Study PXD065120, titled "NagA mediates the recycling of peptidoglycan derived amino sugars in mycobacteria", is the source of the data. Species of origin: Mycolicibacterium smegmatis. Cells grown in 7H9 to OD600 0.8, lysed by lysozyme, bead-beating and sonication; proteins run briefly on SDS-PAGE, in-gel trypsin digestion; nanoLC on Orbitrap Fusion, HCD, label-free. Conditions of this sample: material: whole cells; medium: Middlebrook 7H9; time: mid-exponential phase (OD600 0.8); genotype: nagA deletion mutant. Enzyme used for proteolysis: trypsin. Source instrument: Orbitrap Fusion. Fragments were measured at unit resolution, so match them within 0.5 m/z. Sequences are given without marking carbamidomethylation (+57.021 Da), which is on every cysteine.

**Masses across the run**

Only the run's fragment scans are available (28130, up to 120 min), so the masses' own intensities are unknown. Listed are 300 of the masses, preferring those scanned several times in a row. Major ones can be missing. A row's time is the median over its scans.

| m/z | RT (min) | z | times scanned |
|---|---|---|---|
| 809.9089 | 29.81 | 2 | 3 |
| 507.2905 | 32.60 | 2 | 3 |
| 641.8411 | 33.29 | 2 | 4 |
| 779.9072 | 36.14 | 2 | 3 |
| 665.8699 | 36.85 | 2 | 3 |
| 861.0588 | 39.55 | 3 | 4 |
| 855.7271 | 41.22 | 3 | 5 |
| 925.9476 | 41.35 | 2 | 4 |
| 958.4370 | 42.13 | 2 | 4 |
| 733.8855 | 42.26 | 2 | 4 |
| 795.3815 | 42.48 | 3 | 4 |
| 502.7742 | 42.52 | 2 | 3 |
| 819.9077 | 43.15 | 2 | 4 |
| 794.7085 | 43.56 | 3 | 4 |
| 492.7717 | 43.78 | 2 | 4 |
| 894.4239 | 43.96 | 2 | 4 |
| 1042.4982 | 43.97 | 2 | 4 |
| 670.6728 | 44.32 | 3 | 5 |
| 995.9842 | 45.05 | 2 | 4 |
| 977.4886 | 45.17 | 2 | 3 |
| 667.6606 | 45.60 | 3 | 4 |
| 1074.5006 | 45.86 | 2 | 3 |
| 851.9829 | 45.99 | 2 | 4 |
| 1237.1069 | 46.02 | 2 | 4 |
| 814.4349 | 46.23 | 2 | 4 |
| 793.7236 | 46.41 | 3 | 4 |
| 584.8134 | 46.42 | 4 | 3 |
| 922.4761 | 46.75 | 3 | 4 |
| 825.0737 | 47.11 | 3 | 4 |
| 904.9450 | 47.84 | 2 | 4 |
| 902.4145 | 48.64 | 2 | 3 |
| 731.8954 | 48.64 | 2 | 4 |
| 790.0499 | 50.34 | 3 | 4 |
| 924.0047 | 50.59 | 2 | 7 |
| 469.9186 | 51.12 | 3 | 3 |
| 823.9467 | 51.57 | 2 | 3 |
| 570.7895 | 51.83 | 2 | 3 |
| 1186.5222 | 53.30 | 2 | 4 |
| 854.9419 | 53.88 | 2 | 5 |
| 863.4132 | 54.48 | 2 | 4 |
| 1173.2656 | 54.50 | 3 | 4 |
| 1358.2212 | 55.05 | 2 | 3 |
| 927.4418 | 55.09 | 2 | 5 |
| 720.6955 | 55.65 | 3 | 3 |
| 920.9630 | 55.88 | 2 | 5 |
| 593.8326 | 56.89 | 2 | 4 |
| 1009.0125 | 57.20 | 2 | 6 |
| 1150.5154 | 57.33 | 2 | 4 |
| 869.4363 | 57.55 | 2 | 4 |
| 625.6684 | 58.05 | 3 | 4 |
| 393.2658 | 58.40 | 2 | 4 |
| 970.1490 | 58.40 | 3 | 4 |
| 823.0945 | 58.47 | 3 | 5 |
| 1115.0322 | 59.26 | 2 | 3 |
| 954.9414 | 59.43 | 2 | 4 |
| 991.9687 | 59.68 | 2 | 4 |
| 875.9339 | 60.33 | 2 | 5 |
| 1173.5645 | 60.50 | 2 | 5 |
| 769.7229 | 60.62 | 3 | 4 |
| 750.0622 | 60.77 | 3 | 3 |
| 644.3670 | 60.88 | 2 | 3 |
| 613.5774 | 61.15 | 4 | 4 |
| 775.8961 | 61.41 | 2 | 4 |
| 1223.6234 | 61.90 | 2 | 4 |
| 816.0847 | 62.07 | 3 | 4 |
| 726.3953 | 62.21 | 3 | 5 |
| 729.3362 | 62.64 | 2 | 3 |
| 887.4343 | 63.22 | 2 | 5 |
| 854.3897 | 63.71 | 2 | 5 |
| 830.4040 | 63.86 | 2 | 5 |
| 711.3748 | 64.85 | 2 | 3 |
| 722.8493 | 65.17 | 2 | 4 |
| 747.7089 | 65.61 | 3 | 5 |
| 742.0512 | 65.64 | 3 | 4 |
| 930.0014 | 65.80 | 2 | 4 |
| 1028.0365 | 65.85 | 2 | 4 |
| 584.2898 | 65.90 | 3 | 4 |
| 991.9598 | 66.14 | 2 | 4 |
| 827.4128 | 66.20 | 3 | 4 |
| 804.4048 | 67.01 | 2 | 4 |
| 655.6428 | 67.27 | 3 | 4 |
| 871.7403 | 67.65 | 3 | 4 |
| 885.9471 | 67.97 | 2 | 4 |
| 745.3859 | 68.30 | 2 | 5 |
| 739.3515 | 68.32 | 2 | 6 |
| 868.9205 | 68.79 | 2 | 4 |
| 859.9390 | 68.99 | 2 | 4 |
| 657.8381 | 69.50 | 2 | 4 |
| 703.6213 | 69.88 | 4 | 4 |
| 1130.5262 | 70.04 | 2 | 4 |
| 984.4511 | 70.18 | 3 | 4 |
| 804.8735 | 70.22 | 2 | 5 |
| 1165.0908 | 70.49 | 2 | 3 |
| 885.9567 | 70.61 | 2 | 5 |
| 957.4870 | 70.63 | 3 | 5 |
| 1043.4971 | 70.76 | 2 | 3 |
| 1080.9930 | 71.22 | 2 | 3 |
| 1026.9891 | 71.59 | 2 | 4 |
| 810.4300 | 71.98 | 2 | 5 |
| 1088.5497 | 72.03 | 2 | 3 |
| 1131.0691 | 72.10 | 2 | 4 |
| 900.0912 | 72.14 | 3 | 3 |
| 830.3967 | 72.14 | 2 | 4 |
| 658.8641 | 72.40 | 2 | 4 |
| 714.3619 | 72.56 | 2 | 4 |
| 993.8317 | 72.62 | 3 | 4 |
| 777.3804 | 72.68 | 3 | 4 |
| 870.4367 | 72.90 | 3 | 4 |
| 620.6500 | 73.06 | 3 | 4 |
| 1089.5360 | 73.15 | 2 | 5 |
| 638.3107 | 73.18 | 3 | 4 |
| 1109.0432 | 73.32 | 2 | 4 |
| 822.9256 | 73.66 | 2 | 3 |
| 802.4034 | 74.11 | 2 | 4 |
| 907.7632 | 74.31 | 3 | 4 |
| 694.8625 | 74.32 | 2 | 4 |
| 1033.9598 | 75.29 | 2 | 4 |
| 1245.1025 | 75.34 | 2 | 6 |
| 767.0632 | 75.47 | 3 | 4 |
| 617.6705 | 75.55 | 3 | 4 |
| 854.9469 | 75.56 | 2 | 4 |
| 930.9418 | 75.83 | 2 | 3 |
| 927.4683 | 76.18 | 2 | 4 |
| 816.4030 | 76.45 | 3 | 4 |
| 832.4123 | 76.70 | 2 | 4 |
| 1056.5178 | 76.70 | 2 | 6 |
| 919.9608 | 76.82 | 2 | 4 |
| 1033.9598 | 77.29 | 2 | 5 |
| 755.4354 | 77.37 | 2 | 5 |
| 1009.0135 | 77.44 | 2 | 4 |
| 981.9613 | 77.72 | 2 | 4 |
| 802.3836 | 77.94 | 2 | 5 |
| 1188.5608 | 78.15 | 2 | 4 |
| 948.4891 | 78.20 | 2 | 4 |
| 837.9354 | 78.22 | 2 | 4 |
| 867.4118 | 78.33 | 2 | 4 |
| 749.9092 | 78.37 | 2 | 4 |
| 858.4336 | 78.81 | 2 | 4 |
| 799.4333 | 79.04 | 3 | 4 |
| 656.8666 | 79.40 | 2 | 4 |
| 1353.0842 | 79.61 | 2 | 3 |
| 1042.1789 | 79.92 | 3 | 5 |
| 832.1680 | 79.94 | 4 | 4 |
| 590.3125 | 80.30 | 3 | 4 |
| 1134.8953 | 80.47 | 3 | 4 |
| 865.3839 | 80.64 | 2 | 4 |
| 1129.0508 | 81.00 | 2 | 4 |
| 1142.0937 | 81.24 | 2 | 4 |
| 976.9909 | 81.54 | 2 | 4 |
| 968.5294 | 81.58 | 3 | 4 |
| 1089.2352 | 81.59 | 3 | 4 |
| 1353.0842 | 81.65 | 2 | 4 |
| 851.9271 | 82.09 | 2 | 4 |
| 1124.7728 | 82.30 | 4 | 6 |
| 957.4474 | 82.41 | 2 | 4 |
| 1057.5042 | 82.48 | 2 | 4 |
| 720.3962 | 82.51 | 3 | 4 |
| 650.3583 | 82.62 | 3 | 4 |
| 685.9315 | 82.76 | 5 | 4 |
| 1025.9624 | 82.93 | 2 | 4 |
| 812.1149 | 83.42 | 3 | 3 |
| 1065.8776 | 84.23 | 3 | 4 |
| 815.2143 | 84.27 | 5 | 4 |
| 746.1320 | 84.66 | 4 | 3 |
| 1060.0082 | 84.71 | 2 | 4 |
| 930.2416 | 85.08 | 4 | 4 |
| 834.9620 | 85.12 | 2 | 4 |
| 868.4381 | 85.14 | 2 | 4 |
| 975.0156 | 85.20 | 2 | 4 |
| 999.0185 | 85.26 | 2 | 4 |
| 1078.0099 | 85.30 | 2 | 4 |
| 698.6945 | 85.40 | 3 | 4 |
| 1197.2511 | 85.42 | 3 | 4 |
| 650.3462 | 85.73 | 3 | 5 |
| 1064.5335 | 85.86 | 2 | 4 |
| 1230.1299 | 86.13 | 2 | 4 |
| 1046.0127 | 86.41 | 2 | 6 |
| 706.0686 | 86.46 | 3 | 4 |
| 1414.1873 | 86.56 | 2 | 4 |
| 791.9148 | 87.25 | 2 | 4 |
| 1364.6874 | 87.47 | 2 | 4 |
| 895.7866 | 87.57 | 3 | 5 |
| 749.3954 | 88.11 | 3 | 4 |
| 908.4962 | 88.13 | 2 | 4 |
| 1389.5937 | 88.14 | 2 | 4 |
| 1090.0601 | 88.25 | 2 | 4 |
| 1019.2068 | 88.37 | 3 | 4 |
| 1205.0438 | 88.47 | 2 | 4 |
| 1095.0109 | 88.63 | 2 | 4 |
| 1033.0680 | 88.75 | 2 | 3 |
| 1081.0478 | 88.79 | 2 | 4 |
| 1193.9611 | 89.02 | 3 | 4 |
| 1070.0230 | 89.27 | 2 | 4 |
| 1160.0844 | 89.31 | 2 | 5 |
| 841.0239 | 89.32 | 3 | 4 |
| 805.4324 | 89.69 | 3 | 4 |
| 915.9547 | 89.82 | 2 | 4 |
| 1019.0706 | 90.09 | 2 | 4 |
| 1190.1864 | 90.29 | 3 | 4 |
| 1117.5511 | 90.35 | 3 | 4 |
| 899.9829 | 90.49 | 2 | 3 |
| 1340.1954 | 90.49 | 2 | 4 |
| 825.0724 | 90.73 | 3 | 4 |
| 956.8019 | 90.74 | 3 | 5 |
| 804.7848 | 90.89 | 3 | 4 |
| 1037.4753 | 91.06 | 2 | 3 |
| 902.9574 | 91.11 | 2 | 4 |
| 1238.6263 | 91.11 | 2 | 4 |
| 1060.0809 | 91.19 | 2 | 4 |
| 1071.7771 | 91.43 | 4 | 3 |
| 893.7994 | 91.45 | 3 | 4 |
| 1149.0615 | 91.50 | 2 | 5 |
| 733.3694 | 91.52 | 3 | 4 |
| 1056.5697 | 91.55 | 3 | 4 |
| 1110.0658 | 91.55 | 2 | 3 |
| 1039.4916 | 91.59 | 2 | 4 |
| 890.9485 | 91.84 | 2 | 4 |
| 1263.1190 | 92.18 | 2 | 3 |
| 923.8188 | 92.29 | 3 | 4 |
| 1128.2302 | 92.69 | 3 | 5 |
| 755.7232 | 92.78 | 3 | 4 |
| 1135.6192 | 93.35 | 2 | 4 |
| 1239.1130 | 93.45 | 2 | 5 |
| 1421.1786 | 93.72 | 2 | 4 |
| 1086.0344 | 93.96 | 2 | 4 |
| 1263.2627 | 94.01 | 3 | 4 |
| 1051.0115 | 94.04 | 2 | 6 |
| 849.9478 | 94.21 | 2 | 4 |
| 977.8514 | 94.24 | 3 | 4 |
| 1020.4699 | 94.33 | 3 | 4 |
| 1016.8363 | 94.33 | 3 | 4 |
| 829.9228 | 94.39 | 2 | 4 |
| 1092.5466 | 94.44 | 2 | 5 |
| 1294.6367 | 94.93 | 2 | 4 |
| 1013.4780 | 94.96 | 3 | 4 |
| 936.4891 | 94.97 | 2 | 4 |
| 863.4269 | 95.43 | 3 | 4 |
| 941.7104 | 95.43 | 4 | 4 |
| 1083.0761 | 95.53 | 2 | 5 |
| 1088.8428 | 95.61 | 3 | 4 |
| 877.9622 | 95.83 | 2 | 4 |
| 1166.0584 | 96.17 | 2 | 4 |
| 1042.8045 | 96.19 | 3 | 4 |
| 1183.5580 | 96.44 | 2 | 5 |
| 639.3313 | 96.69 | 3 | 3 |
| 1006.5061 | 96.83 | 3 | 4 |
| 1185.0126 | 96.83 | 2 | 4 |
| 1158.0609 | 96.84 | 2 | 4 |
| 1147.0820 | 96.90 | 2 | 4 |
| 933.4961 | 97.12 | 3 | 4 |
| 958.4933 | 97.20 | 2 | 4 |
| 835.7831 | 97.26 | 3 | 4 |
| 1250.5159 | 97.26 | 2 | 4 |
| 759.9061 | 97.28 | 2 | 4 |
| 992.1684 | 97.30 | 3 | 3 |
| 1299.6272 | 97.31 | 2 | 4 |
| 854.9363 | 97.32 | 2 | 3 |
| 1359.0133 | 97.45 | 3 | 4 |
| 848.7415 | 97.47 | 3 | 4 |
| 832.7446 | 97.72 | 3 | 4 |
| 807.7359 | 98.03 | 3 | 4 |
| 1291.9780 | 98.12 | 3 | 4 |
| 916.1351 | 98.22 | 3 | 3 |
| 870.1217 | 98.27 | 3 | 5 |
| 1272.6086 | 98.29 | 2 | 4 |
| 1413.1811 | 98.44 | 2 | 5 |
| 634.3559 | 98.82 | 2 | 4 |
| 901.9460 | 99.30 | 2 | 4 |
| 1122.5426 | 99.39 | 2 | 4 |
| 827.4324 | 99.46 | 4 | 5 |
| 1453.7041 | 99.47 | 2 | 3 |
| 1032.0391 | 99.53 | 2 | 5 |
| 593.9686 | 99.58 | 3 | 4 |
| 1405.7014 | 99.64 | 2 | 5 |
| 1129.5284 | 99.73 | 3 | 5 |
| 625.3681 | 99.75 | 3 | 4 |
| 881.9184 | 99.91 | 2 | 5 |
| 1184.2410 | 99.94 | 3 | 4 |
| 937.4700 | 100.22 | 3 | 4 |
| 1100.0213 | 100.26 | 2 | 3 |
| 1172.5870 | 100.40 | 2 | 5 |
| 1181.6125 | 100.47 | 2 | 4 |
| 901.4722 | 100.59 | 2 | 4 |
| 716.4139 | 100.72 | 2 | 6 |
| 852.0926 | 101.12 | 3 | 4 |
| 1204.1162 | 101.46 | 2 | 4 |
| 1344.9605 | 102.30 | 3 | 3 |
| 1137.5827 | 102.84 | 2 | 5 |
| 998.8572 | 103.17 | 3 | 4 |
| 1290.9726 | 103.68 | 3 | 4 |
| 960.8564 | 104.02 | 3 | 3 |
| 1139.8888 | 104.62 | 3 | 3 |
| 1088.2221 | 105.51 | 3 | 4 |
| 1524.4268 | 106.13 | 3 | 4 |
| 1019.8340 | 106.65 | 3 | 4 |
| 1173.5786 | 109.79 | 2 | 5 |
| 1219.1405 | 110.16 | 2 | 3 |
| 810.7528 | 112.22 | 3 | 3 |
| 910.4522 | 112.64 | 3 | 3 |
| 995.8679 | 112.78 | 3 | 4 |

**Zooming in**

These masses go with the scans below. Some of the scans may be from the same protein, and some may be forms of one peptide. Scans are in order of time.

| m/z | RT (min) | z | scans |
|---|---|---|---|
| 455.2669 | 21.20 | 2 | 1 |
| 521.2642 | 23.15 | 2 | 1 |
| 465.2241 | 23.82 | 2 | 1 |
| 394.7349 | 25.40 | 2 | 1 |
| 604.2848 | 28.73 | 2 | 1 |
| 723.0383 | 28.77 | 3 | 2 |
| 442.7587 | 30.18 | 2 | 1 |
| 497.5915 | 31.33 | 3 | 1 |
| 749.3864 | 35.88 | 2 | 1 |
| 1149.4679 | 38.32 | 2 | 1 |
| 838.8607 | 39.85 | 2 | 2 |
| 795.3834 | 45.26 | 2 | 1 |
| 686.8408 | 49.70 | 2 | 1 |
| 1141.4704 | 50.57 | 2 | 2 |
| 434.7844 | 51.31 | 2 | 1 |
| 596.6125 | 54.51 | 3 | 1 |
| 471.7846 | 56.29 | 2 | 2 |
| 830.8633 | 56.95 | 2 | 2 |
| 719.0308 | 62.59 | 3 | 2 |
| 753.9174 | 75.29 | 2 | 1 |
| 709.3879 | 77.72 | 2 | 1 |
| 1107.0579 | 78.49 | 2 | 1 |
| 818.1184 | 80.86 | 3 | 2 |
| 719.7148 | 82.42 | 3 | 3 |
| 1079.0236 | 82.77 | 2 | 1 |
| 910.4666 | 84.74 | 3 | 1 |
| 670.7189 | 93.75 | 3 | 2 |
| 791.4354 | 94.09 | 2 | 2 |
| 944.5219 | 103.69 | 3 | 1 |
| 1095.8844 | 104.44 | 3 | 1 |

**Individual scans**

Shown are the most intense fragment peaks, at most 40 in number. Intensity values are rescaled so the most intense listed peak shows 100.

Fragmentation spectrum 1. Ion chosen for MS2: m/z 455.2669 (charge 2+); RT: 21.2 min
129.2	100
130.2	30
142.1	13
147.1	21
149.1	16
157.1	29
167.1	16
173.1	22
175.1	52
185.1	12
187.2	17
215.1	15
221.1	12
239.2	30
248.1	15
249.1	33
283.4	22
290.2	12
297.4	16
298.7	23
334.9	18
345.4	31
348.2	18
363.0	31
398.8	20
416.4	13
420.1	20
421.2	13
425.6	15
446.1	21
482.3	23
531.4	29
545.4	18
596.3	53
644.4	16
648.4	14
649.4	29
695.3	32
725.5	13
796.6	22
Sequence: LTVNHAVR
Estimated probability: 0.99
Source protein: ErfK/YbiS/YcfS/YnhG family protein (MSMEI_3449, I7G323)
Peak identities: y1 = 175.1, y3 = 345.4, y4 = 482.3, y5 = 596.3, y5^2 = 298.7, y6 = 695.3, y6^2 = 348.2, y7 = 796.6, y7^2 = 398.8, b2 = 215.1, y1-H2O = 157.1, a2 = 187.2, precursor-H2O^2 = 446.1

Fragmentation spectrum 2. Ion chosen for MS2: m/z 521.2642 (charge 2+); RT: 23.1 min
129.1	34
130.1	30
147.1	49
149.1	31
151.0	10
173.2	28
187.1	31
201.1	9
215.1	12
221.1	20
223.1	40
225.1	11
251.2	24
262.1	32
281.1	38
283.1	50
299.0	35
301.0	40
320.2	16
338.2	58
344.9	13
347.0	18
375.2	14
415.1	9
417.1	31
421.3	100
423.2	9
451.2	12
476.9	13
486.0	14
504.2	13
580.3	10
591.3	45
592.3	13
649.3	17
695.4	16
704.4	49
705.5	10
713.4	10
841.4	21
Sequence: AEHLSELDK
Estimated probability: 0.99
Source protein: Amino acid aldolase or racemase-like protein (D-serine dehydratase) (MSMEI_3698, I7G3L7)
Peak identities: y1 = 147.1, y2 = 262.1, y3 = 375.2, y4 = 504.2, y5 = 591.3, y6 = 704.4, y7 = 841.4, y7^2 = 421.3, y8^2 = 486.0, b2 = 201.1, b3 = 338.2, b4 = 451.2, y1-H2O = 129.1, y8-H2O^2 = 476.9, b3-H2O = 320.2, b6-H2O = 649.3, a2 = 173.2, a4 = 423.2, y5 isotope = 592.3, y6 isotope = 705.5

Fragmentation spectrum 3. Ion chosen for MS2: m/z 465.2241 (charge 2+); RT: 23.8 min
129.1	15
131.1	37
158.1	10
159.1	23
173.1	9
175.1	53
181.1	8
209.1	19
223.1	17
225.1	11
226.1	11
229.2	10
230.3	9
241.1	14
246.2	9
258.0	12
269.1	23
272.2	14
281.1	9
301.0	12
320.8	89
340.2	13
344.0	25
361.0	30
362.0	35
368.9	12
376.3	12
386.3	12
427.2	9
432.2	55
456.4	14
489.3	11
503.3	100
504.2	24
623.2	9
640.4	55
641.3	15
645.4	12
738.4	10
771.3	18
Sequence: SAMHAWAR
Estimated probability: 0.99
Source protein: Amino acid aldolase or racemase-like protein (D-serine dehydratase) (MSMEI_3698, I7G3L7)
Peak identities: y1 = 175.1, y2 = 246.2, y3 = 432.2, y4 = 503.3, y5 = 640.4, y5^2 = 320.8, y6 = 771.3, y6^2 = 386.3, b4 = 427.2, y1-NH3 = 158.1, y2-NH3 = 229.2, a2 = 131.1, precursor-H2O^2 = 456.4, y4 isotope = 504.2, y5 isotope = 641.3

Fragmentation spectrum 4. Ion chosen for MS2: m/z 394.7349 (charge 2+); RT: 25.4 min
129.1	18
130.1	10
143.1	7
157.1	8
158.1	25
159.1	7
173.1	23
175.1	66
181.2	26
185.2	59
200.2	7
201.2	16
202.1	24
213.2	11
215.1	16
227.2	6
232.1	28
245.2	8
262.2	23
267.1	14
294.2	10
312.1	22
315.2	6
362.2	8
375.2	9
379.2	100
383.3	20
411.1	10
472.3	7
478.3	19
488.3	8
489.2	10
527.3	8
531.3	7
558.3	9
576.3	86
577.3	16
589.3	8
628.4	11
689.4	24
Sequence: VLSNLSR
Estimated probability: 0.90
Peak identities: y1 = 175.1, y2 = 262.2, y3 = 375.2, y4 = 489.2, y5 = 576.3, y6 = 689.4, b2 = 213.2, b5 = 527.3, y1-H2O = 157.1, y4-NH3 = 472.3, y5-H2O = 558.3, a2 = 185.2, y2-NH3 or y4^2 = 245.2, y5 isotope = 577.3

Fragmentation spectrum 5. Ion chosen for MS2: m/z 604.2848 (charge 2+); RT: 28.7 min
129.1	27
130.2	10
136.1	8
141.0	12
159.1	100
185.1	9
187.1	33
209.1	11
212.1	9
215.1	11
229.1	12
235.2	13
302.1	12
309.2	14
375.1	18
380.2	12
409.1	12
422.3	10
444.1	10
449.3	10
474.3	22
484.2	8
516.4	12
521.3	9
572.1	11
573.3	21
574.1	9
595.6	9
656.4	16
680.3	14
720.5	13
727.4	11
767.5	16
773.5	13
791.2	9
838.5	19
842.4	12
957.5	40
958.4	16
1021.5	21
Sequence: SVDDAM(+15.99)VVAER
Estimated probability: 0.99
Source protein: Amino acid aldolase or racemase-like protein (D-serine dehydratase) (MSMEI_3698, I7G3L7)
Peak identities: y3 = 375.1, y4 = 474.3, y5 = 573.3, y6 = 720.5, y9 = 1021.5, b2 = 187.1, b3 = 302.1, a2 = 159.1, y5 isotope = 574.1

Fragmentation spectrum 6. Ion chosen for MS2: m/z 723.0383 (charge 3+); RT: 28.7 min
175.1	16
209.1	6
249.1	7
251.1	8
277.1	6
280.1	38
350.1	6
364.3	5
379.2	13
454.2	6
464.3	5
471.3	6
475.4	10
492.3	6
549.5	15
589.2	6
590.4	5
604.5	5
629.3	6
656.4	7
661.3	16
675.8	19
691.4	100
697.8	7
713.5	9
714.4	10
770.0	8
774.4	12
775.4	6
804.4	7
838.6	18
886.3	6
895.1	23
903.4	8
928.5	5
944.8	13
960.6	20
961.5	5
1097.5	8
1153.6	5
Sequence: AAHVLHLAQEHGEIGTEAQR
Estimated probability: 0.99
Source protein: Secreted protein (MSMEG_2112, A0QU82)
Peak identities: y1 = 175.1, y6 = 661.3, y7 = 774.4, y8 = 903.4, y9 = 960.6, y10 = 1097.5, y10^2 = 549.5, y13^2 = 713.5, y14^2 = 770.0, y15^2 = 838.6, y16^2 = 895.1, y17^2 = 944.8, y18^3 = 675.8, b3 = 280.1, b4 = 379.2, b5 = 492.3, b6 = 629.3, b9^2 = 471.3, a5 = 464.3, a7 = 714.4, y7 isotope = 775.4, y9 isotope = 961.5

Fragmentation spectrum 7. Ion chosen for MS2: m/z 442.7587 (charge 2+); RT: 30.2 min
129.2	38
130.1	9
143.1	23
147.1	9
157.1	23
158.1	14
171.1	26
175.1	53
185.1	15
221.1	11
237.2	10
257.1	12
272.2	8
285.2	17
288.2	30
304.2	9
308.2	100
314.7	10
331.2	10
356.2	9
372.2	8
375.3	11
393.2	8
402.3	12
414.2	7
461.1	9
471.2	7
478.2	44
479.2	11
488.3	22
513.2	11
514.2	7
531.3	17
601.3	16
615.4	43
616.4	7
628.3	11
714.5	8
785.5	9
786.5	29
Sequence: VAVHFGVR
Estimated probability: 0.99
Source protein: Amino acid aldolase or racemase-like protein (D-serine dehydratase) (MSMEI_3698, I7G3L7)
Peak identities: y1 = 175.1, y3 = 331.2, y4 = 478.2, y5 = 615.4, y5^2 = 308.2, y7 = 785.5, y7^2 = 393.2, b2 = 171.1, y1-H2O = 157.1, y2-NH3 = 257.1, a2 = 143.1, y4 isotope = 479.2, y5 isotope = 616.4

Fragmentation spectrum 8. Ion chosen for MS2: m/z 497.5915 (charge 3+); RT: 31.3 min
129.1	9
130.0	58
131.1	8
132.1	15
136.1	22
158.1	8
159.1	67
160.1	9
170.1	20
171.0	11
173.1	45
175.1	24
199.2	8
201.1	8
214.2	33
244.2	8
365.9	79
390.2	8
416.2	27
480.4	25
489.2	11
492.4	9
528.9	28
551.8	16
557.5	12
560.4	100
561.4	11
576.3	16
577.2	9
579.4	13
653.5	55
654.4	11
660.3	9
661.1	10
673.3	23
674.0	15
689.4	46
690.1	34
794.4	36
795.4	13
Sequence: IGYTPEQEELRR
Estimated probability: 0.99
Source protein: Acyl-CoA dehydrogenase (MSMEG_5906, A0R4P4)
Peak identities: y1 = 175.1, y6^2 = 416.2, y7^2 = 480.4, y8^2 = 528.9, y9^2 = 579.4, y11^2 = 689.4, y1-NH3 = 158.1, y10^2 or b6 = 661.1, immonium Y = 136.1

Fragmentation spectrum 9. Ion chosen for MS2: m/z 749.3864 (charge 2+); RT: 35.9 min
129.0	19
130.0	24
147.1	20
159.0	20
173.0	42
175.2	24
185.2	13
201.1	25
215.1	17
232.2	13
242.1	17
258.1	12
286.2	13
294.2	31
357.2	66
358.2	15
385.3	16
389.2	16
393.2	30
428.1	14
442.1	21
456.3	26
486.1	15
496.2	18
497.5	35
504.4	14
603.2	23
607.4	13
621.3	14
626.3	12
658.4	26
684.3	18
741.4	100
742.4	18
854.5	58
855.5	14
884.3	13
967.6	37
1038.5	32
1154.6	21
Sequence: ATTDAALLGTAEAHR
Estimated probability: 0.99
Source protein: Acyl-CoA dehydrogenase (MSMEG_6585, A0R6K9)
Peak identities: y1 = 175.2, y6 = 684.3, y7 = 741.4, y8 = 854.5, y8^2 = 428.1, y9 = 967.6, y10 = 1038.5, b2 = 173.0, b4 = 389.2, y2-H2O = 294.2, b5-H2O = 442.1, b7-H2O = 626.3, y7 isotope = 742.4, y8 isotope = 855.5

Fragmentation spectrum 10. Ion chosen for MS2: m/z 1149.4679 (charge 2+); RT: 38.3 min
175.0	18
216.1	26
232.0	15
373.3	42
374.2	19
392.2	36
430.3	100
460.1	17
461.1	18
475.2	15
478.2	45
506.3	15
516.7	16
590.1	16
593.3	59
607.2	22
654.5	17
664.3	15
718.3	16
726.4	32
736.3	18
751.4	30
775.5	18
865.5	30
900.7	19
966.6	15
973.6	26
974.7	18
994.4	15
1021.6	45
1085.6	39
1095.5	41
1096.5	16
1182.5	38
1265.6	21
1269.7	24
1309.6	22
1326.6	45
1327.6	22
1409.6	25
Sequence: TNM(+15.99)DEFAM(+15.99)GSSTENSAYGPTR
Estimated probability: 0.99
Source protein: Glutamyl-tRNA(Gln) amidotransferase subunit A (gatA, I7FB57)
Peak identities: y1 = 175.0, y3 = 373.3, y4 = 430.3, y5 = 593.3, y6 = 664.3, y7 = 751.4, y8 = 865.5, y9 = 994.4, y10 = 1095.5, y11 = 1182.5, y12 = 1269.7, y13 = 1326.6, b2 = 216.1, b4 = 478.2, b5 = 607.2, y13-NH3 = 1309.6, b4-H2O = 460.1, b4-NH3 = 461.1, b5-NH3 = 590.1, b6-H2O = 736.3, y10 isotope = 1096.5, y13 isotope = 1327.6

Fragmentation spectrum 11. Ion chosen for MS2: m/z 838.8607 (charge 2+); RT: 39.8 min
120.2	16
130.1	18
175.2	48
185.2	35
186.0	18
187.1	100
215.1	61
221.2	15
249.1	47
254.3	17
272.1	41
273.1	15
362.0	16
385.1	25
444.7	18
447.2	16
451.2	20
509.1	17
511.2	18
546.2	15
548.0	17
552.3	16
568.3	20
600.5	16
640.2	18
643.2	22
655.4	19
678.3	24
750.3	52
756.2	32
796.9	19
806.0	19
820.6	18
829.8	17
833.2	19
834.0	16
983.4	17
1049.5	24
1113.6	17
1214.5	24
Sequence: DVFTTTDM(+15.99)PTTCGSK
Estimated probability: 0.99
Source protein: Glutamyl-tRNA(Gln) amidotransferase subunit A (gatA, I7FB57)
Peak identities: y4 = 451.2, y5 = 552.3, y7 = 750.3, y10 = 1113.6, y11 = 1214.5, b2 = 215.1, b3 = 362.0, y1-NH3 = 130.1, b5-H2O = 546.2, a2 = 187.1, precursor-H2O^2 = 829.8, immonium F = 120.2

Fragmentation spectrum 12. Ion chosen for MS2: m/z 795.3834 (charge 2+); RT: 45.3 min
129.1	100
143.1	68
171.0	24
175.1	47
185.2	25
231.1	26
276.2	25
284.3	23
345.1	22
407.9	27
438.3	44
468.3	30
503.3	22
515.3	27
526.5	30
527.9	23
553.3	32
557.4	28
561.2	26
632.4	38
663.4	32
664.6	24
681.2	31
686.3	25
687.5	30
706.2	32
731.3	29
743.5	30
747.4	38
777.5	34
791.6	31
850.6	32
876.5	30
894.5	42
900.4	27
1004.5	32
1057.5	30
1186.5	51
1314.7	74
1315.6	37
Sequence: KFGAEYFDEQTVR
Estimated probability: 0.99
Source protein: Acyl-CoA dehydrogenase (MSMEG_6585, A0R6K9)
Peak identities: y1 = 175.1, y4 = 503.3, y5 = 632.4, y6 = 747.4, y7 = 894.5, y8 = 1057.5, y9 = 1186.5, y11 = 1314.7, y12^2 = 731.3, b2 = 276.2, y7-H2O = 876.5, b5-H2O = 515.3, y11 isotope = 1315.6

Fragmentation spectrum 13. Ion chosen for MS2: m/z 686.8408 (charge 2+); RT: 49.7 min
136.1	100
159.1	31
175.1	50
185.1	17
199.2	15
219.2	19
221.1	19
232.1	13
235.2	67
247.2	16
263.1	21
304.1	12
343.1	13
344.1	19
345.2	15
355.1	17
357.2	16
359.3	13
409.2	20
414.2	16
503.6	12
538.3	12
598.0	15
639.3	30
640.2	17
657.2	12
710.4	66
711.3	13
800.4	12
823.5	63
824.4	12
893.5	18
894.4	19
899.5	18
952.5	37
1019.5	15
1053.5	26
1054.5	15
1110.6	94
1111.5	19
Sequence: VYGTELATEAYR
Estimated probability: 0.99
Source protein: Acyl-CoA dehydrogenase (MSMEG_5906, A0R4P4)
Peak identities: y1 = 175.1, y3 = 409.2, y4 = 538.3, y5 = 639.3, y6 = 710.4, y7 = 823.5, y8 = 952.5, y9 = 1053.5, y10 = 1110.6, b2 = 263.1, a2 = 235.2, immonium Y = 136.1, y6 isotope = 711.3, y7 isotope = 824.4, y9 isotope = 1054.5, y10 isotope = 1111.5

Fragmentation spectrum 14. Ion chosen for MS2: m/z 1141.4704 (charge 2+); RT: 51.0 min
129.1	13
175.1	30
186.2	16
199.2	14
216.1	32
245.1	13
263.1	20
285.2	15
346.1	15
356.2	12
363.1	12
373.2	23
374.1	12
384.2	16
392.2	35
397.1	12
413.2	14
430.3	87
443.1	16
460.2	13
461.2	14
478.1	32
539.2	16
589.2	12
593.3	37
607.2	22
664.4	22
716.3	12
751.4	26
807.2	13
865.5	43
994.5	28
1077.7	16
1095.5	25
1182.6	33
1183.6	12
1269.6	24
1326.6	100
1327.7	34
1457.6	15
Relative to scan 10, the neutral mass is about 16.00 Da lighter. Shared peaks include scan 10's y6, y7, y8, y9, y10, y11, y12 and y13.
Sequence: TNM(+15.99)DEFAMGSSTENSAYGPTR
Estimated probability: 0.99
Source protein: Glutamyl-tRNA(Gln) amidotransferase subunit A (gatA, I7FB57)
Peak identities: y1 = 175.1, y3 = 373.2, y4 = 430.3, y5 = 593.3, y6 = 664.4, y7 = 751.4, y8 = 865.5, y9 = 994.5, y10 = 1095.5, y11 = 1182.6, y12 = 1269.6, y13 = 1326.6, y14 = 1457.6, b2 = 216.1, b3 = 363.1, b4 = 478.1, b5 = 607.2, y3-NH3 = 356.2, y4-NH3 = 413.2, y10-H2O^2 = 539.2, b2-NH3 = 199.2, b3-NH3 = 346.1, b4-H2O = 460.2, b4-NH3 = 461.2, b5-H2O = 589.2, b7-H2O = 807.2, y11 isotope = 1183.6, y13 isotope = 1327.7

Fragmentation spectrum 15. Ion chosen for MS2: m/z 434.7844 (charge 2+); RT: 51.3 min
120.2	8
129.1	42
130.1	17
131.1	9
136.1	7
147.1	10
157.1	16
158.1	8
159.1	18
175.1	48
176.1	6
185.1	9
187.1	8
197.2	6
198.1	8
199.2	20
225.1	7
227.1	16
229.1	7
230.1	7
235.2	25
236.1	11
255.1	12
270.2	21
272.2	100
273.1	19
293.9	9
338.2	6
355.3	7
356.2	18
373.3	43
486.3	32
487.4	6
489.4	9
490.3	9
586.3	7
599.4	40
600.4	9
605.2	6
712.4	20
Sequence: GVILIPTR
Estimated probability: 0.99
Source protein: Methylenetetrahydrofolate reductase (MSMEI_6470, I7GG10)
Peak identities: y1 = 175.1, y3 = 373.3, y4 = 486.3, y5 = 599.4, y6 = 712.4, b2 = 157.1, b3 = 270.2, y3-NH3 = 356.2, a2 = 129.1, y4 isotope = 487.4, y5 isotope = 600.4

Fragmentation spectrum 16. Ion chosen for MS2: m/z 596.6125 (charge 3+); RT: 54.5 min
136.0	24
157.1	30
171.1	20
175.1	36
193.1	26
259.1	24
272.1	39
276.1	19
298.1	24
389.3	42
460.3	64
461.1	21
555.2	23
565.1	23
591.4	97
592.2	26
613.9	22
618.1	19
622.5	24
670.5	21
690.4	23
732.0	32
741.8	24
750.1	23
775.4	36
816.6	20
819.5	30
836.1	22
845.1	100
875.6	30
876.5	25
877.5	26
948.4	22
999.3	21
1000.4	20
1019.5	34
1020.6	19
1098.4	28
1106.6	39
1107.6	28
Sequence: VGDDGTHSAEEVMALTR
Estimated probability: 0.99
Source protein: Glutamyl-tRNA(Gln) amidotransferase subunit A (gatA, I7FB57)
Peak identities: y1 = 175.1, y2 = 276.1, y3 = 389.3, y4 = 460.3, y5 = 591.4, y6 = 690.4, y7 = 819.5, y8 = 948.4, y9 = 1019.5, y10 = 1106.6, y11^2 = 622.5, y15^2 = 816.6, y16^2 = 845.1, b2 = 157.1, b3 = 272.1, b11 = 1098.4, y2-NH3 = 259.1, y14-H2O^2 = 750.1, y16-H2O^2 = 836.1, y4 isotope = 461.1, y5 isotope = 592.2, y9 isotope = 1020.6, y10 isotope = 1107.6

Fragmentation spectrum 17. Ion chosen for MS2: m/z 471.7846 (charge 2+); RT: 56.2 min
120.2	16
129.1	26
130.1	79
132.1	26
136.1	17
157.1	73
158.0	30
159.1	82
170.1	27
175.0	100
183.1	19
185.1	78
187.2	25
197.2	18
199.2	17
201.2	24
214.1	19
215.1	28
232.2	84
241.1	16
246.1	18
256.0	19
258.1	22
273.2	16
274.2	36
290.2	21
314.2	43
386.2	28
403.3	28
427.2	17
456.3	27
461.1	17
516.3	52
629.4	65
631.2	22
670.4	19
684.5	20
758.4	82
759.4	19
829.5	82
Sequence: IAELILDR
Estimated probability: 0.99
Source protein: Acyl-CoA dehydrogenase (MSMEG_6585, A0R6K9)
Peak identities: y1 = 175.0, y2 = 290.2, y3 = 403.3, y4 = 516.3, y5 = 629.4, y6 = 758.4, y7 = 829.5, b2 = 185.1, b3 = 314.2, b4 = 427.2, y2-NH3 = 273.2, y3-NH3 = 386.2, a2 = 157.1, y6 isotope = 759.4

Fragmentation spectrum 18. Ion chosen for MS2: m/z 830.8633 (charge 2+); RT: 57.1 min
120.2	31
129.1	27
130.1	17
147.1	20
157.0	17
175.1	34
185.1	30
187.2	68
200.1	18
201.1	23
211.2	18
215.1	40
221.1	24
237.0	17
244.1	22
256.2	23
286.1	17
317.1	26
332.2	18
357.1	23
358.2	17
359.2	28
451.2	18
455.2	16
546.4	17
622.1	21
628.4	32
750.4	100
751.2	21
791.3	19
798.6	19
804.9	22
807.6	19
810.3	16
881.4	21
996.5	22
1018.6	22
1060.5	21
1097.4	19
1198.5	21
Compared with scan 11, the neutral mass is about 15.99 Da lighter. Shared peaks include that scan's b2, y4 and y7. Moved by the same mass: that scan's y10 to 1097.4, y11 to 1198.5.
Sequence: DVFTTTDMPTTCGSK
Estimated probability: 0.99
Source protein: Glutamyl-tRNA(Gln) amidotransferase subunit A (gatA, I7FB57)
Peak identities: y1 = 147.1, y4 = 451.2, y7 = 750.4, y8 = 881.4, y9 = 996.5, y10 = 1097.4, y11 = 1198.5, b2 = 215.1, y1-H2O = 129.1, b5-H2O = 546.4, a2 = 187.2, immonium F = 120.2, y7 isotope = 751.2

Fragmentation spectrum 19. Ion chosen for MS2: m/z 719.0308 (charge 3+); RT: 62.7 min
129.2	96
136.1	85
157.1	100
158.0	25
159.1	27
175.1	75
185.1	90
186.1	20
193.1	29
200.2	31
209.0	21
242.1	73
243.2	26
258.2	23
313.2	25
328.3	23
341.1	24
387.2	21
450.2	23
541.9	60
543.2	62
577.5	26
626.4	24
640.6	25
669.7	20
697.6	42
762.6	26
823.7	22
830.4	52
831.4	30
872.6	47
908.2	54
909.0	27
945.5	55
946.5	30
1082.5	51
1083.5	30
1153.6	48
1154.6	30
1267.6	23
Sequence: LAGVAGYEGALAHDASEPSLAR
Estimated probability: 0.99
Source protein: Amino acid aldolase or racemase-like protein (D-serine dehydratase) (MSMEI_3698, I7G3L7)
Peak identities: y1 = 175.1, y5 = 543.2, y8 = 830.4, y9 = 945.5, y10 = 1082.5, y10^2 = 541.9, y11 = 1153.6, y11^2 = 577.5, y13^2 = 669.7, y14^2 = 697.6, y15^2 = 762.6, y17^2 = 872.6, y18^2 = 908.2, b2 = 185.1, b3 = 242.1, b4 = 341.1, a4 = 313.2, a2 or y1-H2O = 157.1, immonium Y = 136.1, y8 isotope = 831.4, y9 isotope = 946.5, y10 isotope = 1083.5, y11 isotope = 1154.6

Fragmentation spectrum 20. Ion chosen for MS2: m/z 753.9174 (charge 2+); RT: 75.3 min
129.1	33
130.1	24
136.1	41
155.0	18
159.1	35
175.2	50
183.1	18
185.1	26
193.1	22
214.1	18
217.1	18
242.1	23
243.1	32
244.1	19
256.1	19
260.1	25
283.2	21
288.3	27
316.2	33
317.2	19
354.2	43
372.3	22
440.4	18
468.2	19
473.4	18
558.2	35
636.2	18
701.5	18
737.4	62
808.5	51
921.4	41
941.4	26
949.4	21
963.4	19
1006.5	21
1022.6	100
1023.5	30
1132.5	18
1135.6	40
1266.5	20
Sequence: AGATAITLATFSQVR
Estimated probability: 0.99
Source protein: Amino acid aldolase or racemase-like protein (D-serine dehydratase) (MSMEI_3698, I7G3L7)
Peak identities: y1 = 175.2, y6 = 737.4, y7 = 808.5, y8 = 921.4, y9 = 1022.6, y10 = 1135.6, b2 = 129.1, b5 = 372.3, y2-H2O = 256.1, b3-NH3 = 183.1, b4-H2O = 283.2, b5-H2O = 354.2, y9 isotope = 1023.5

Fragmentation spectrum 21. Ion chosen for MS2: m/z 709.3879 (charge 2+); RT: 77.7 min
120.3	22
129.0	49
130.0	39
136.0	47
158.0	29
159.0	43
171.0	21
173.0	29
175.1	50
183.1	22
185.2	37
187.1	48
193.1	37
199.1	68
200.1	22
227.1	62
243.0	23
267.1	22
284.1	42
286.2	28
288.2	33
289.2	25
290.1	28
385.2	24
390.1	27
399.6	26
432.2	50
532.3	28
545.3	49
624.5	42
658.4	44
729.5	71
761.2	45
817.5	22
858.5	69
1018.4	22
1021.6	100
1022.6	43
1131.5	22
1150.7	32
Sequence: LGPEYEALIGTVR
Estimated probability: 0.99
Source protein: Transcriptional regulatory protein glnR (MSMEI_5631, I7GEU0)
Peak identities: y1 = 175.1, y4 = 432.2, y5 = 545.3, y6 = 658.4, y7 = 729.5, y8 = 858.5, y9 = 1021.6, y10 = 1150.7, y11^2 = 624.5, b2 = 171.0, y1-NH3 = 158.0, a5 = 532.3, immonium Y = 136.0, y9 isotope = 1022.6

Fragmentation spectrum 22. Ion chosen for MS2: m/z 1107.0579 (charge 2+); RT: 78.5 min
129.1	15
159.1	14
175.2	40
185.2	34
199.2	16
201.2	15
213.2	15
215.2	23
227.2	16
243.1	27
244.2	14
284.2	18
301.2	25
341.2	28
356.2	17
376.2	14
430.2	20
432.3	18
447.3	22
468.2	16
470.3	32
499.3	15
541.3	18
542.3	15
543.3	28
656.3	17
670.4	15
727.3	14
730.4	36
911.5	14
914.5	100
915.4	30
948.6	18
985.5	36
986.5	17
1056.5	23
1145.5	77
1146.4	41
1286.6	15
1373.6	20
Sequence: LINWELASTEAAPSPADASAAK
Estimated probability: 0.99
Source protein: Acyl-CoA dehydrogenase (MSMEG_5906, A0R4P4)
Peak identities: y4 = 376.2, y5 = 447.3, y8 = 730.4, y10 = 914.5, y11 = 985.5, y12 = 1056.5, y14 = 1286.6, y15 = 1373.6, b2 = 227.2, b3 = 341.2, b5 = 656.3, y1-H2O = 129.1, y2-NH3 = 201.2, y5-NH3 = 430.2, a2 = 199.2, a4 = 499.3, immonium W = 159.1, y10 isotope = 915.4, y11 isotope = 986.5

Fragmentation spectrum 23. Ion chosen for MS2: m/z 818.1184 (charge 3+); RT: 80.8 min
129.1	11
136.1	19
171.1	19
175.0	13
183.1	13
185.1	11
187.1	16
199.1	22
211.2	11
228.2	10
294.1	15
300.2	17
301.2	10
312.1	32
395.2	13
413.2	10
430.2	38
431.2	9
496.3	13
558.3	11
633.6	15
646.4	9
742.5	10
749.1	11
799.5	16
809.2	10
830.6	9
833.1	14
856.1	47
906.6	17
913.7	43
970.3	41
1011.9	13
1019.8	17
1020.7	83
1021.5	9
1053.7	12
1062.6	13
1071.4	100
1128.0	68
Sequence: TPLTTLDLTRPQATIALTDTPGR
Estimated probability: 0.99
Source protein: Acyl-CoA dehydrogenase (MSMEG_6585, A0R6K9)
Peak identities: y1 = 175.0, y4 = 430.2, y6 = 646.4, y8 = 830.6, y11^2 = 558.3, y14^2 = 749.1, y15^2 = 799.5, y16^2 = 856.1, y17^2 = 913.7, y18^2 = 970.3, y19^2 = 1020.7, y20^2 = 1071.4, y21^2 = 1128.0, b2 = 199.1, b3 = 312.1, b4 = 413.2, b7 = 742.5, b3-H2O = 294.1, b4-H2O = 395.2, b5-H2O = 496.3, b20-H2O^2 = 1053.7, a2 = 171.1, y4 isotope = 431.2

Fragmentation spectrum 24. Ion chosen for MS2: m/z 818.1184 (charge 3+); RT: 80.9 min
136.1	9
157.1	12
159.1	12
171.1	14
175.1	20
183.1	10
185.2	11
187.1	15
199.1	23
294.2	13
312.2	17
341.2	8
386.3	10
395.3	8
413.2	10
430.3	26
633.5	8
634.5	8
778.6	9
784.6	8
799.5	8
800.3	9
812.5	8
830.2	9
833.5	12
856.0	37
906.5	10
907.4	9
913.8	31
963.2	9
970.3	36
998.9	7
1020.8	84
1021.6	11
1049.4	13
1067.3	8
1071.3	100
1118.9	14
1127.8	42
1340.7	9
The same precursor as scan 23 and at about the same time. The peaks in common include scan 23's y4, y15^2, y16^2, y17^2, y18^2, y19^2, y20^2 and y21^2.
Sequence: TPLTTLDLTRPQATIALTDTPGR
Estimated probability: 0.99
Source protein: Acyl-CoA dehydrogenase (MSMEG_6585, A0R6K9)
Peak identities: y1 = 175.1, y4 = 430.3, y13 = 1340.7, y15^2 = 799.5, y16^2 = 856.0, y17^2 = 913.8, y18^2 = 970.3, y19^2 = 1020.8, y20^2 = 1071.3, y21^2 = 1127.8, y22^3 = 784.6, b2 = 199.1, b3 = 312.2, b4 = 413.2, y1-H2O = 157.1, b3-H2O = 294.2, b4-H2O = 395.3, a2 = 171.1

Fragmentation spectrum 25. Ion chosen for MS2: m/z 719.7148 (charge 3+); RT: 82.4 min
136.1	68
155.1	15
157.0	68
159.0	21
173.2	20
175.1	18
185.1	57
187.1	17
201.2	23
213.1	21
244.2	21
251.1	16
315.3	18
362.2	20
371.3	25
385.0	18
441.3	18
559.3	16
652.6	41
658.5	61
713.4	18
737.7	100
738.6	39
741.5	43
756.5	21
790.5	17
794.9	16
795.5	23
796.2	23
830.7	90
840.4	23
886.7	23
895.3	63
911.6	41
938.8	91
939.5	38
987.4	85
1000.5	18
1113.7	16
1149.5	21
Sequence: ALPSEADGLSVQEFLATRPR
Estimated probability: 0.99
Source protein: Amino acid aldolase or racemase-like protein (D-serine dehydratase) (MSMEI_3698, I7G3L7)
Peak identities: y1 = 175.1, y6 = 713.4, y9^2 = 559.3, y11^2 = 652.6, y13^2 = 737.7, y14^2 = 794.9, y15^2 = 830.7, y16^2 = 895.3, y17^2 = 938.8, y18^2 = 987.4, y18^3 = 658.5, b2 = 185.1, b8 = 741.5, b8^2 = 371.3, a2 or y1-H2O = 157.0

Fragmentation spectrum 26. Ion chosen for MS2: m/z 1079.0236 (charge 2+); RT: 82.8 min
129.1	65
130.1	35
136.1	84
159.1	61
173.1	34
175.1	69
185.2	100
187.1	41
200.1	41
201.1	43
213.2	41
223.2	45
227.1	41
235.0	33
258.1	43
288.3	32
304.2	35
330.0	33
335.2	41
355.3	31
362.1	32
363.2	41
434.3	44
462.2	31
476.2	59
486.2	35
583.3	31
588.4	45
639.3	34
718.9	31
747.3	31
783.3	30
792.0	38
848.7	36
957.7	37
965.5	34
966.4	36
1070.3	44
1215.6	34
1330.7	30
Sequence: AGAYVIHDDGFYTGITPFGR
Estimated probability: 0.99
Source protein: Amino acid aldolase or racemase-like protein (D-serine dehydratase) (MSMEI_3698, I7G3L7)
Peak identities: y1 = 175.1, y4 = 476.2, y7 = 747.3, y11 = 1215.6, y12 = 1330.7, y14^2 = 792.0, b2 = 129.1, b3 = 200.1, b4 = 363.2, b5 = 462.2, a4 = 335.2, a5 = 434.3, y15^2 or y8 = 848.7, precursor-H2O^2 = 1070.3, immonium Y = 136.1

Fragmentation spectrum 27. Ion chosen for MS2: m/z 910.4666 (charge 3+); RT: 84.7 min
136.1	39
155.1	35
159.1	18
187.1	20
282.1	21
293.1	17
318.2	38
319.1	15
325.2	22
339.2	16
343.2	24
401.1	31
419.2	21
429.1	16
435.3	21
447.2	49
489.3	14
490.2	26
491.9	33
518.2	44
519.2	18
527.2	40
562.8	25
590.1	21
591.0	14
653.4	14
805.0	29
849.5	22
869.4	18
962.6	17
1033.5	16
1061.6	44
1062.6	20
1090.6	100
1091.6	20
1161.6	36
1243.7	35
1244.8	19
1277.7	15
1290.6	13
Sequence: VPGGSGGGSAAALAAYQAPLAIGSDTGGSIR
Estimated probability: 0.60
Lower-ranked matches: other, 0.40
Source protein: Glutamyl-tRNA(Gln) amidotransferase subunit A (gatA, I7FB57), if the peptide is right
Peak identities: y5 = 489.3, y6 = 590.1, y9 = 849.5, y10 = 962.6, y11 = 1033.5, y13 = 1243.7, b12 = 869.4, b12^2 = 435.3, b13^2 = 491.9, b15^2 = 562.8, b4-H2O = 293.1, b25-H2O^2 = 1061.6, immonium Y = 136.1, y13 isotope = 1244.8

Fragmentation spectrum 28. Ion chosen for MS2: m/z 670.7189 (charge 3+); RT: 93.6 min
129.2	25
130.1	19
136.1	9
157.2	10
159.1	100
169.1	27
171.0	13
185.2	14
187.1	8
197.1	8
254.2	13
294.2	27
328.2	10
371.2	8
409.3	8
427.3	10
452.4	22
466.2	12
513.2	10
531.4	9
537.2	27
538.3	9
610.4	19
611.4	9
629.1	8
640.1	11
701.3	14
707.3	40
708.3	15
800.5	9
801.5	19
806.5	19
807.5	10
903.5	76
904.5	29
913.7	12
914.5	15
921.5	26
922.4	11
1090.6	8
Sequence: IGLKPTPLTWPVGIAGDFK
Estimated probability: 0.99
Source protein: Peptide chain release factor 3 (prfC, I7F834)
Peak identities: y2 = 294.2, y3 = 409.3, y4 = 466.2, y5 = 537.2, y8 = 806.5, y9 = 903.5, y13^2 = 701.3, b2 = 171.0, b6 = 610.4, b9 = 921.5, b16^2 = 801.5, y1-H2O = 129.2, y9^2 or b9-H2O^2 = 452.4, y7 or b7 = 707.3, immonium W = 159.1, y5 isotope = 538.3, b6 isotope = 611.4, y8 isotope = 807.5, y9 isotope = 904.5, b9 isotope = 922.4

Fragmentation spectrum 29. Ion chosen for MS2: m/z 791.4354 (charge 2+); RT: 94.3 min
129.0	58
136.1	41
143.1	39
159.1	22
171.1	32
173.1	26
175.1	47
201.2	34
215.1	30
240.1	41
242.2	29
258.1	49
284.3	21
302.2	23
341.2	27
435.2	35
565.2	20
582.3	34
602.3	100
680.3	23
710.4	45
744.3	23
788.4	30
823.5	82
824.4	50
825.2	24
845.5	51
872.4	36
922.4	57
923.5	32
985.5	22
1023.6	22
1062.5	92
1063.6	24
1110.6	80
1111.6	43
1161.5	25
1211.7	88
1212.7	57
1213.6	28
Sequence: GISITSTVLQFPYR
Estimated probability: 0.99
Source protein: Peptide chain release factor 3 (prfC, I7F834)
Peak identities: y1 = 175.1, y3 = 435.2, y4 = 582.3, y5 = 710.4, y6 = 823.5, y7 = 922.4, y8 = 1023.6, y9 = 1110.6, y10 = 1211.7, b2 = 171.1, b3 = 258.1, b9 = 872.4, y4-NH3 = 565.2, b3-H2O = 240.1, a2 = 143.1, immonium Y = 136.1, y6 isotope = 824.4, y7 isotope = 923.5, y9 isotope = 1111.6, y10 isotope = 1212.7

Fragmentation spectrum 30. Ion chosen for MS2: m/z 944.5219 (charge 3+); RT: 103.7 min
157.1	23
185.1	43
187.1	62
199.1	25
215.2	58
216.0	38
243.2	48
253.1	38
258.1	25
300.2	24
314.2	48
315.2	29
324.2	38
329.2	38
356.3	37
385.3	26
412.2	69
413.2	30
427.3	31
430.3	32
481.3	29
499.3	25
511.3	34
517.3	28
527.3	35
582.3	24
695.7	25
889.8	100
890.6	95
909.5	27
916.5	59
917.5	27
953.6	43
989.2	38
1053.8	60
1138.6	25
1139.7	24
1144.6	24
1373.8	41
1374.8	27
Sequence: TLNTVALELVPSNLDLGTAHALAELQK
Estimated probability: 0.90
Source protein: Methylenetetrahydrofolate reductase (MSMEI_6470, I7GG10)
Peak identities: y4 = 517.3, y8 = 909.5, y11 = 1138.6, y17^2 = 889.8, b2 = 215.2, b3 = 329.2, b4 = 430.3, y2-NH3 = 258.1, y4-H2O = 499.3, b4-H2O = 412.2, b5-H2O = 511.3, b6-H2O = 582.3, a2 = 187.1

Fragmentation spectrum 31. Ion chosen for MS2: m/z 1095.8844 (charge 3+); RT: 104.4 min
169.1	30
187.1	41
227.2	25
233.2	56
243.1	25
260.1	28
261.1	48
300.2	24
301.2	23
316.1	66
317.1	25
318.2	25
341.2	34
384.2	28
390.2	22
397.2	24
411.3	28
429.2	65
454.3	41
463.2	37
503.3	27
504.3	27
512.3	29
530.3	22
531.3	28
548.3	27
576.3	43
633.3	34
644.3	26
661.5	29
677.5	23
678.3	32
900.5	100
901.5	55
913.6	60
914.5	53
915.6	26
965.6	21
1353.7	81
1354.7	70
Sequence: SAAYHAVWALADGSDDPALAASIAQATASAALTK
Estimated probability: 0.60
Lower-ranked matches: other, 0.40
Source protein: Acyl-CoA dehydrogenase (MSMEG_6585, A0R6K9), if the peptide is right
Peak identities: y5 = 503.3, y7 = 661.5, y30^3 = 965.6, b5 = 530.3, y7-NH3 = 644.3, b5-H2O = 512.3

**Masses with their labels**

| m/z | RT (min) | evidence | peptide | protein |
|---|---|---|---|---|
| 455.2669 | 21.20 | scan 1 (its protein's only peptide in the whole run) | LTVNHAVR | ErfK/YbiS/YcfS/YnhG family protein (I7G323) (rests on one peptide) |
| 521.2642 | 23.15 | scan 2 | AEHLSELDK | Amino acid aldolase or racemase-like protein (D-serine dehydratase) (I7G3L7) |
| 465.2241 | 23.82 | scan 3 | SAMHAWAR | Amino acid aldolase or racemase-like protein (D-serine dehydratase) (I7G3L7) |
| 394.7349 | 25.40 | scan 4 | VLSNLSR | - |
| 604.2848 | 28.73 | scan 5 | SVDDAM(+15.99)VVAER | Amino acid aldolase or racemase-like protein (D-serine dehydratase) (I7G3L7) |
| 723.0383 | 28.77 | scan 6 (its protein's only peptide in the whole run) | AAHVLHLAQEHGEIGTEAQR | Secreted protein (A0QU82) (rests on one peptide) |
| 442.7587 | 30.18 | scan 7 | VAVHFGVR | Amino acid aldolase or racemase-like protein (D-serine dehydratase) (I7G3L7) |
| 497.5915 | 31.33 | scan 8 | IGYTPEQEELRR | Acyl-CoA dehydrogenase (A0R4P4) |
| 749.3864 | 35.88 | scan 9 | ATTDAALLGTAEAHR | Acyl-CoA dehydrogenase (A0R6K9) |
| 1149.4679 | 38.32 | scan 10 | TNM(+15.99)DEFAM(+15.99)GSSTENSAYGPTR | gatA |
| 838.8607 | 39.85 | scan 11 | DVFTTTDM(+15.99)PTTCGSK | gatA |
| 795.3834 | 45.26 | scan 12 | KFGAEYFDEQTVR | Acyl-CoA dehydrogenase (A0R6K9) |
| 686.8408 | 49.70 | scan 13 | VYGTELATEAYR | Acyl-CoA dehydrogenase (A0R4P4) |
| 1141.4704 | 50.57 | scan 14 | TNM(+15.99)DEFAMGSSTENSAYGPTR | gatA |
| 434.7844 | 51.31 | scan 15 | GVILIPTR | Methylenetetrahydrofolate reductase (I7GG10) |
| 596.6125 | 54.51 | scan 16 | VGDDGTHSAEEVMALTR | gatA |
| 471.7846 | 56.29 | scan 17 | IAELILDR | Acyl-CoA dehydrogenase (A0R6K9) |
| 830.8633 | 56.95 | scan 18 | DVFTTTDMPTTCGSK | gatA |
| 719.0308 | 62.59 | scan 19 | LAGVAGYEGALAHDASEPSLAR | Amino acid aldolase or racemase-like protein (D-serine dehydratase) (I7G3L7) |
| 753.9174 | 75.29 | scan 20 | AGATAITLATFSQVR | Amino acid aldolase or racemase-like protein (D-serine dehydratase) (I7G3L7) |
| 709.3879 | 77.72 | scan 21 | LGPEYEALIGTVR | Transcriptional regulatory protein glnR (I7GEU0) |
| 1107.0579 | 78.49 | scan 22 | LINWELASTEAAPSPADASAAK | Acyl-CoA dehydrogenase (A0R4P4) |
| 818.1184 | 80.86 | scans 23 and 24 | TPLTTLDLTRPQATIALTDTPGR | Acyl-CoA dehydrogenase (A0R6K9) |
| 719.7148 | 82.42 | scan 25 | ALPSEADGLSVQEFLATRPR | Amino acid aldolase or racemase-like protein (D-serine dehydratase) (I7G3L7) |
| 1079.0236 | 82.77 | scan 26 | AGAYVIHDDGFYTGITPFGR | Amino acid aldolase or racemase-like protein (D-serine dehydratase) (I7G3L7) |
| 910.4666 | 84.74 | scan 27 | VPGGSGGGSAAALAAYQAPLAIGSDTGGSIR (uncertain) | gatA, if the peptide is right |
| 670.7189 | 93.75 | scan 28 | IGLKPTPLTWPVGIAGDFK | prfC |
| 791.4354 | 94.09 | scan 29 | GISITSTVLQFPYR | prfC |
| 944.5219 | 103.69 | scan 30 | TLNTVALELVPSNLDLGTAHALAELQK | Methylenetetrahydrofolate reductase (I7GG10) |
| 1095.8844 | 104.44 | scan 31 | SAAYHAVWALADGSDDPALAASIAQATASAALTK (uncertain) | Acyl-CoA dehydrogenase (A0R6K9), if the peptide is right |

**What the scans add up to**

- Scans 2, 3, 5, 7, 19, 20, 25 and 26: 8 peptides of Amino acid aldolase or racemase-like protein (D-serine dehydratase) (MSMEI_3698, I7G3L7). These scans cover residues 56-84, 137-159, 231-241, 250-271, 329-348 and 357-364 of its 472 residues.
- Scans 8, 13 and 22: 3 peptides of Acyl-CoA dehydrogenase (MSMEG_5906, A0R4P4). These scans cover residues 3-14 and 298-331 of its 392 residues.
- Scans 9, 12, 17, 23 and 24: 4 peptides of Acyl-CoA dehydrogenase (MSMEG_6585, A0R6K9). These scans cover residues 55-67, 224-246, 380-394 and 397-404 of its 423 residues. Scan 31 may belong here too.
- Scans 10, 11, 14, 16 and 18: 3 peptides of Glutamyl-tRNA(Gln) amidotransferase subunit A (gatA, I7FB57). These scans cover residues 83-97, 125-145 and 340-356 of its 494 residues. Scan 27 may belong here too.
- Scans 15 and 30: 2 peptides of Methylenetetrahydrofolate reductase (MSMEI_6470, I7GG10). These scans cover residues 2-28 and 146-153 of its 296 residues.
- Scans 28 and 29: 2 peptides of Peptide chain release factor 3 (prfC, I7F834). These scans cover residues 91-104 and 186-204 of its 549 residues.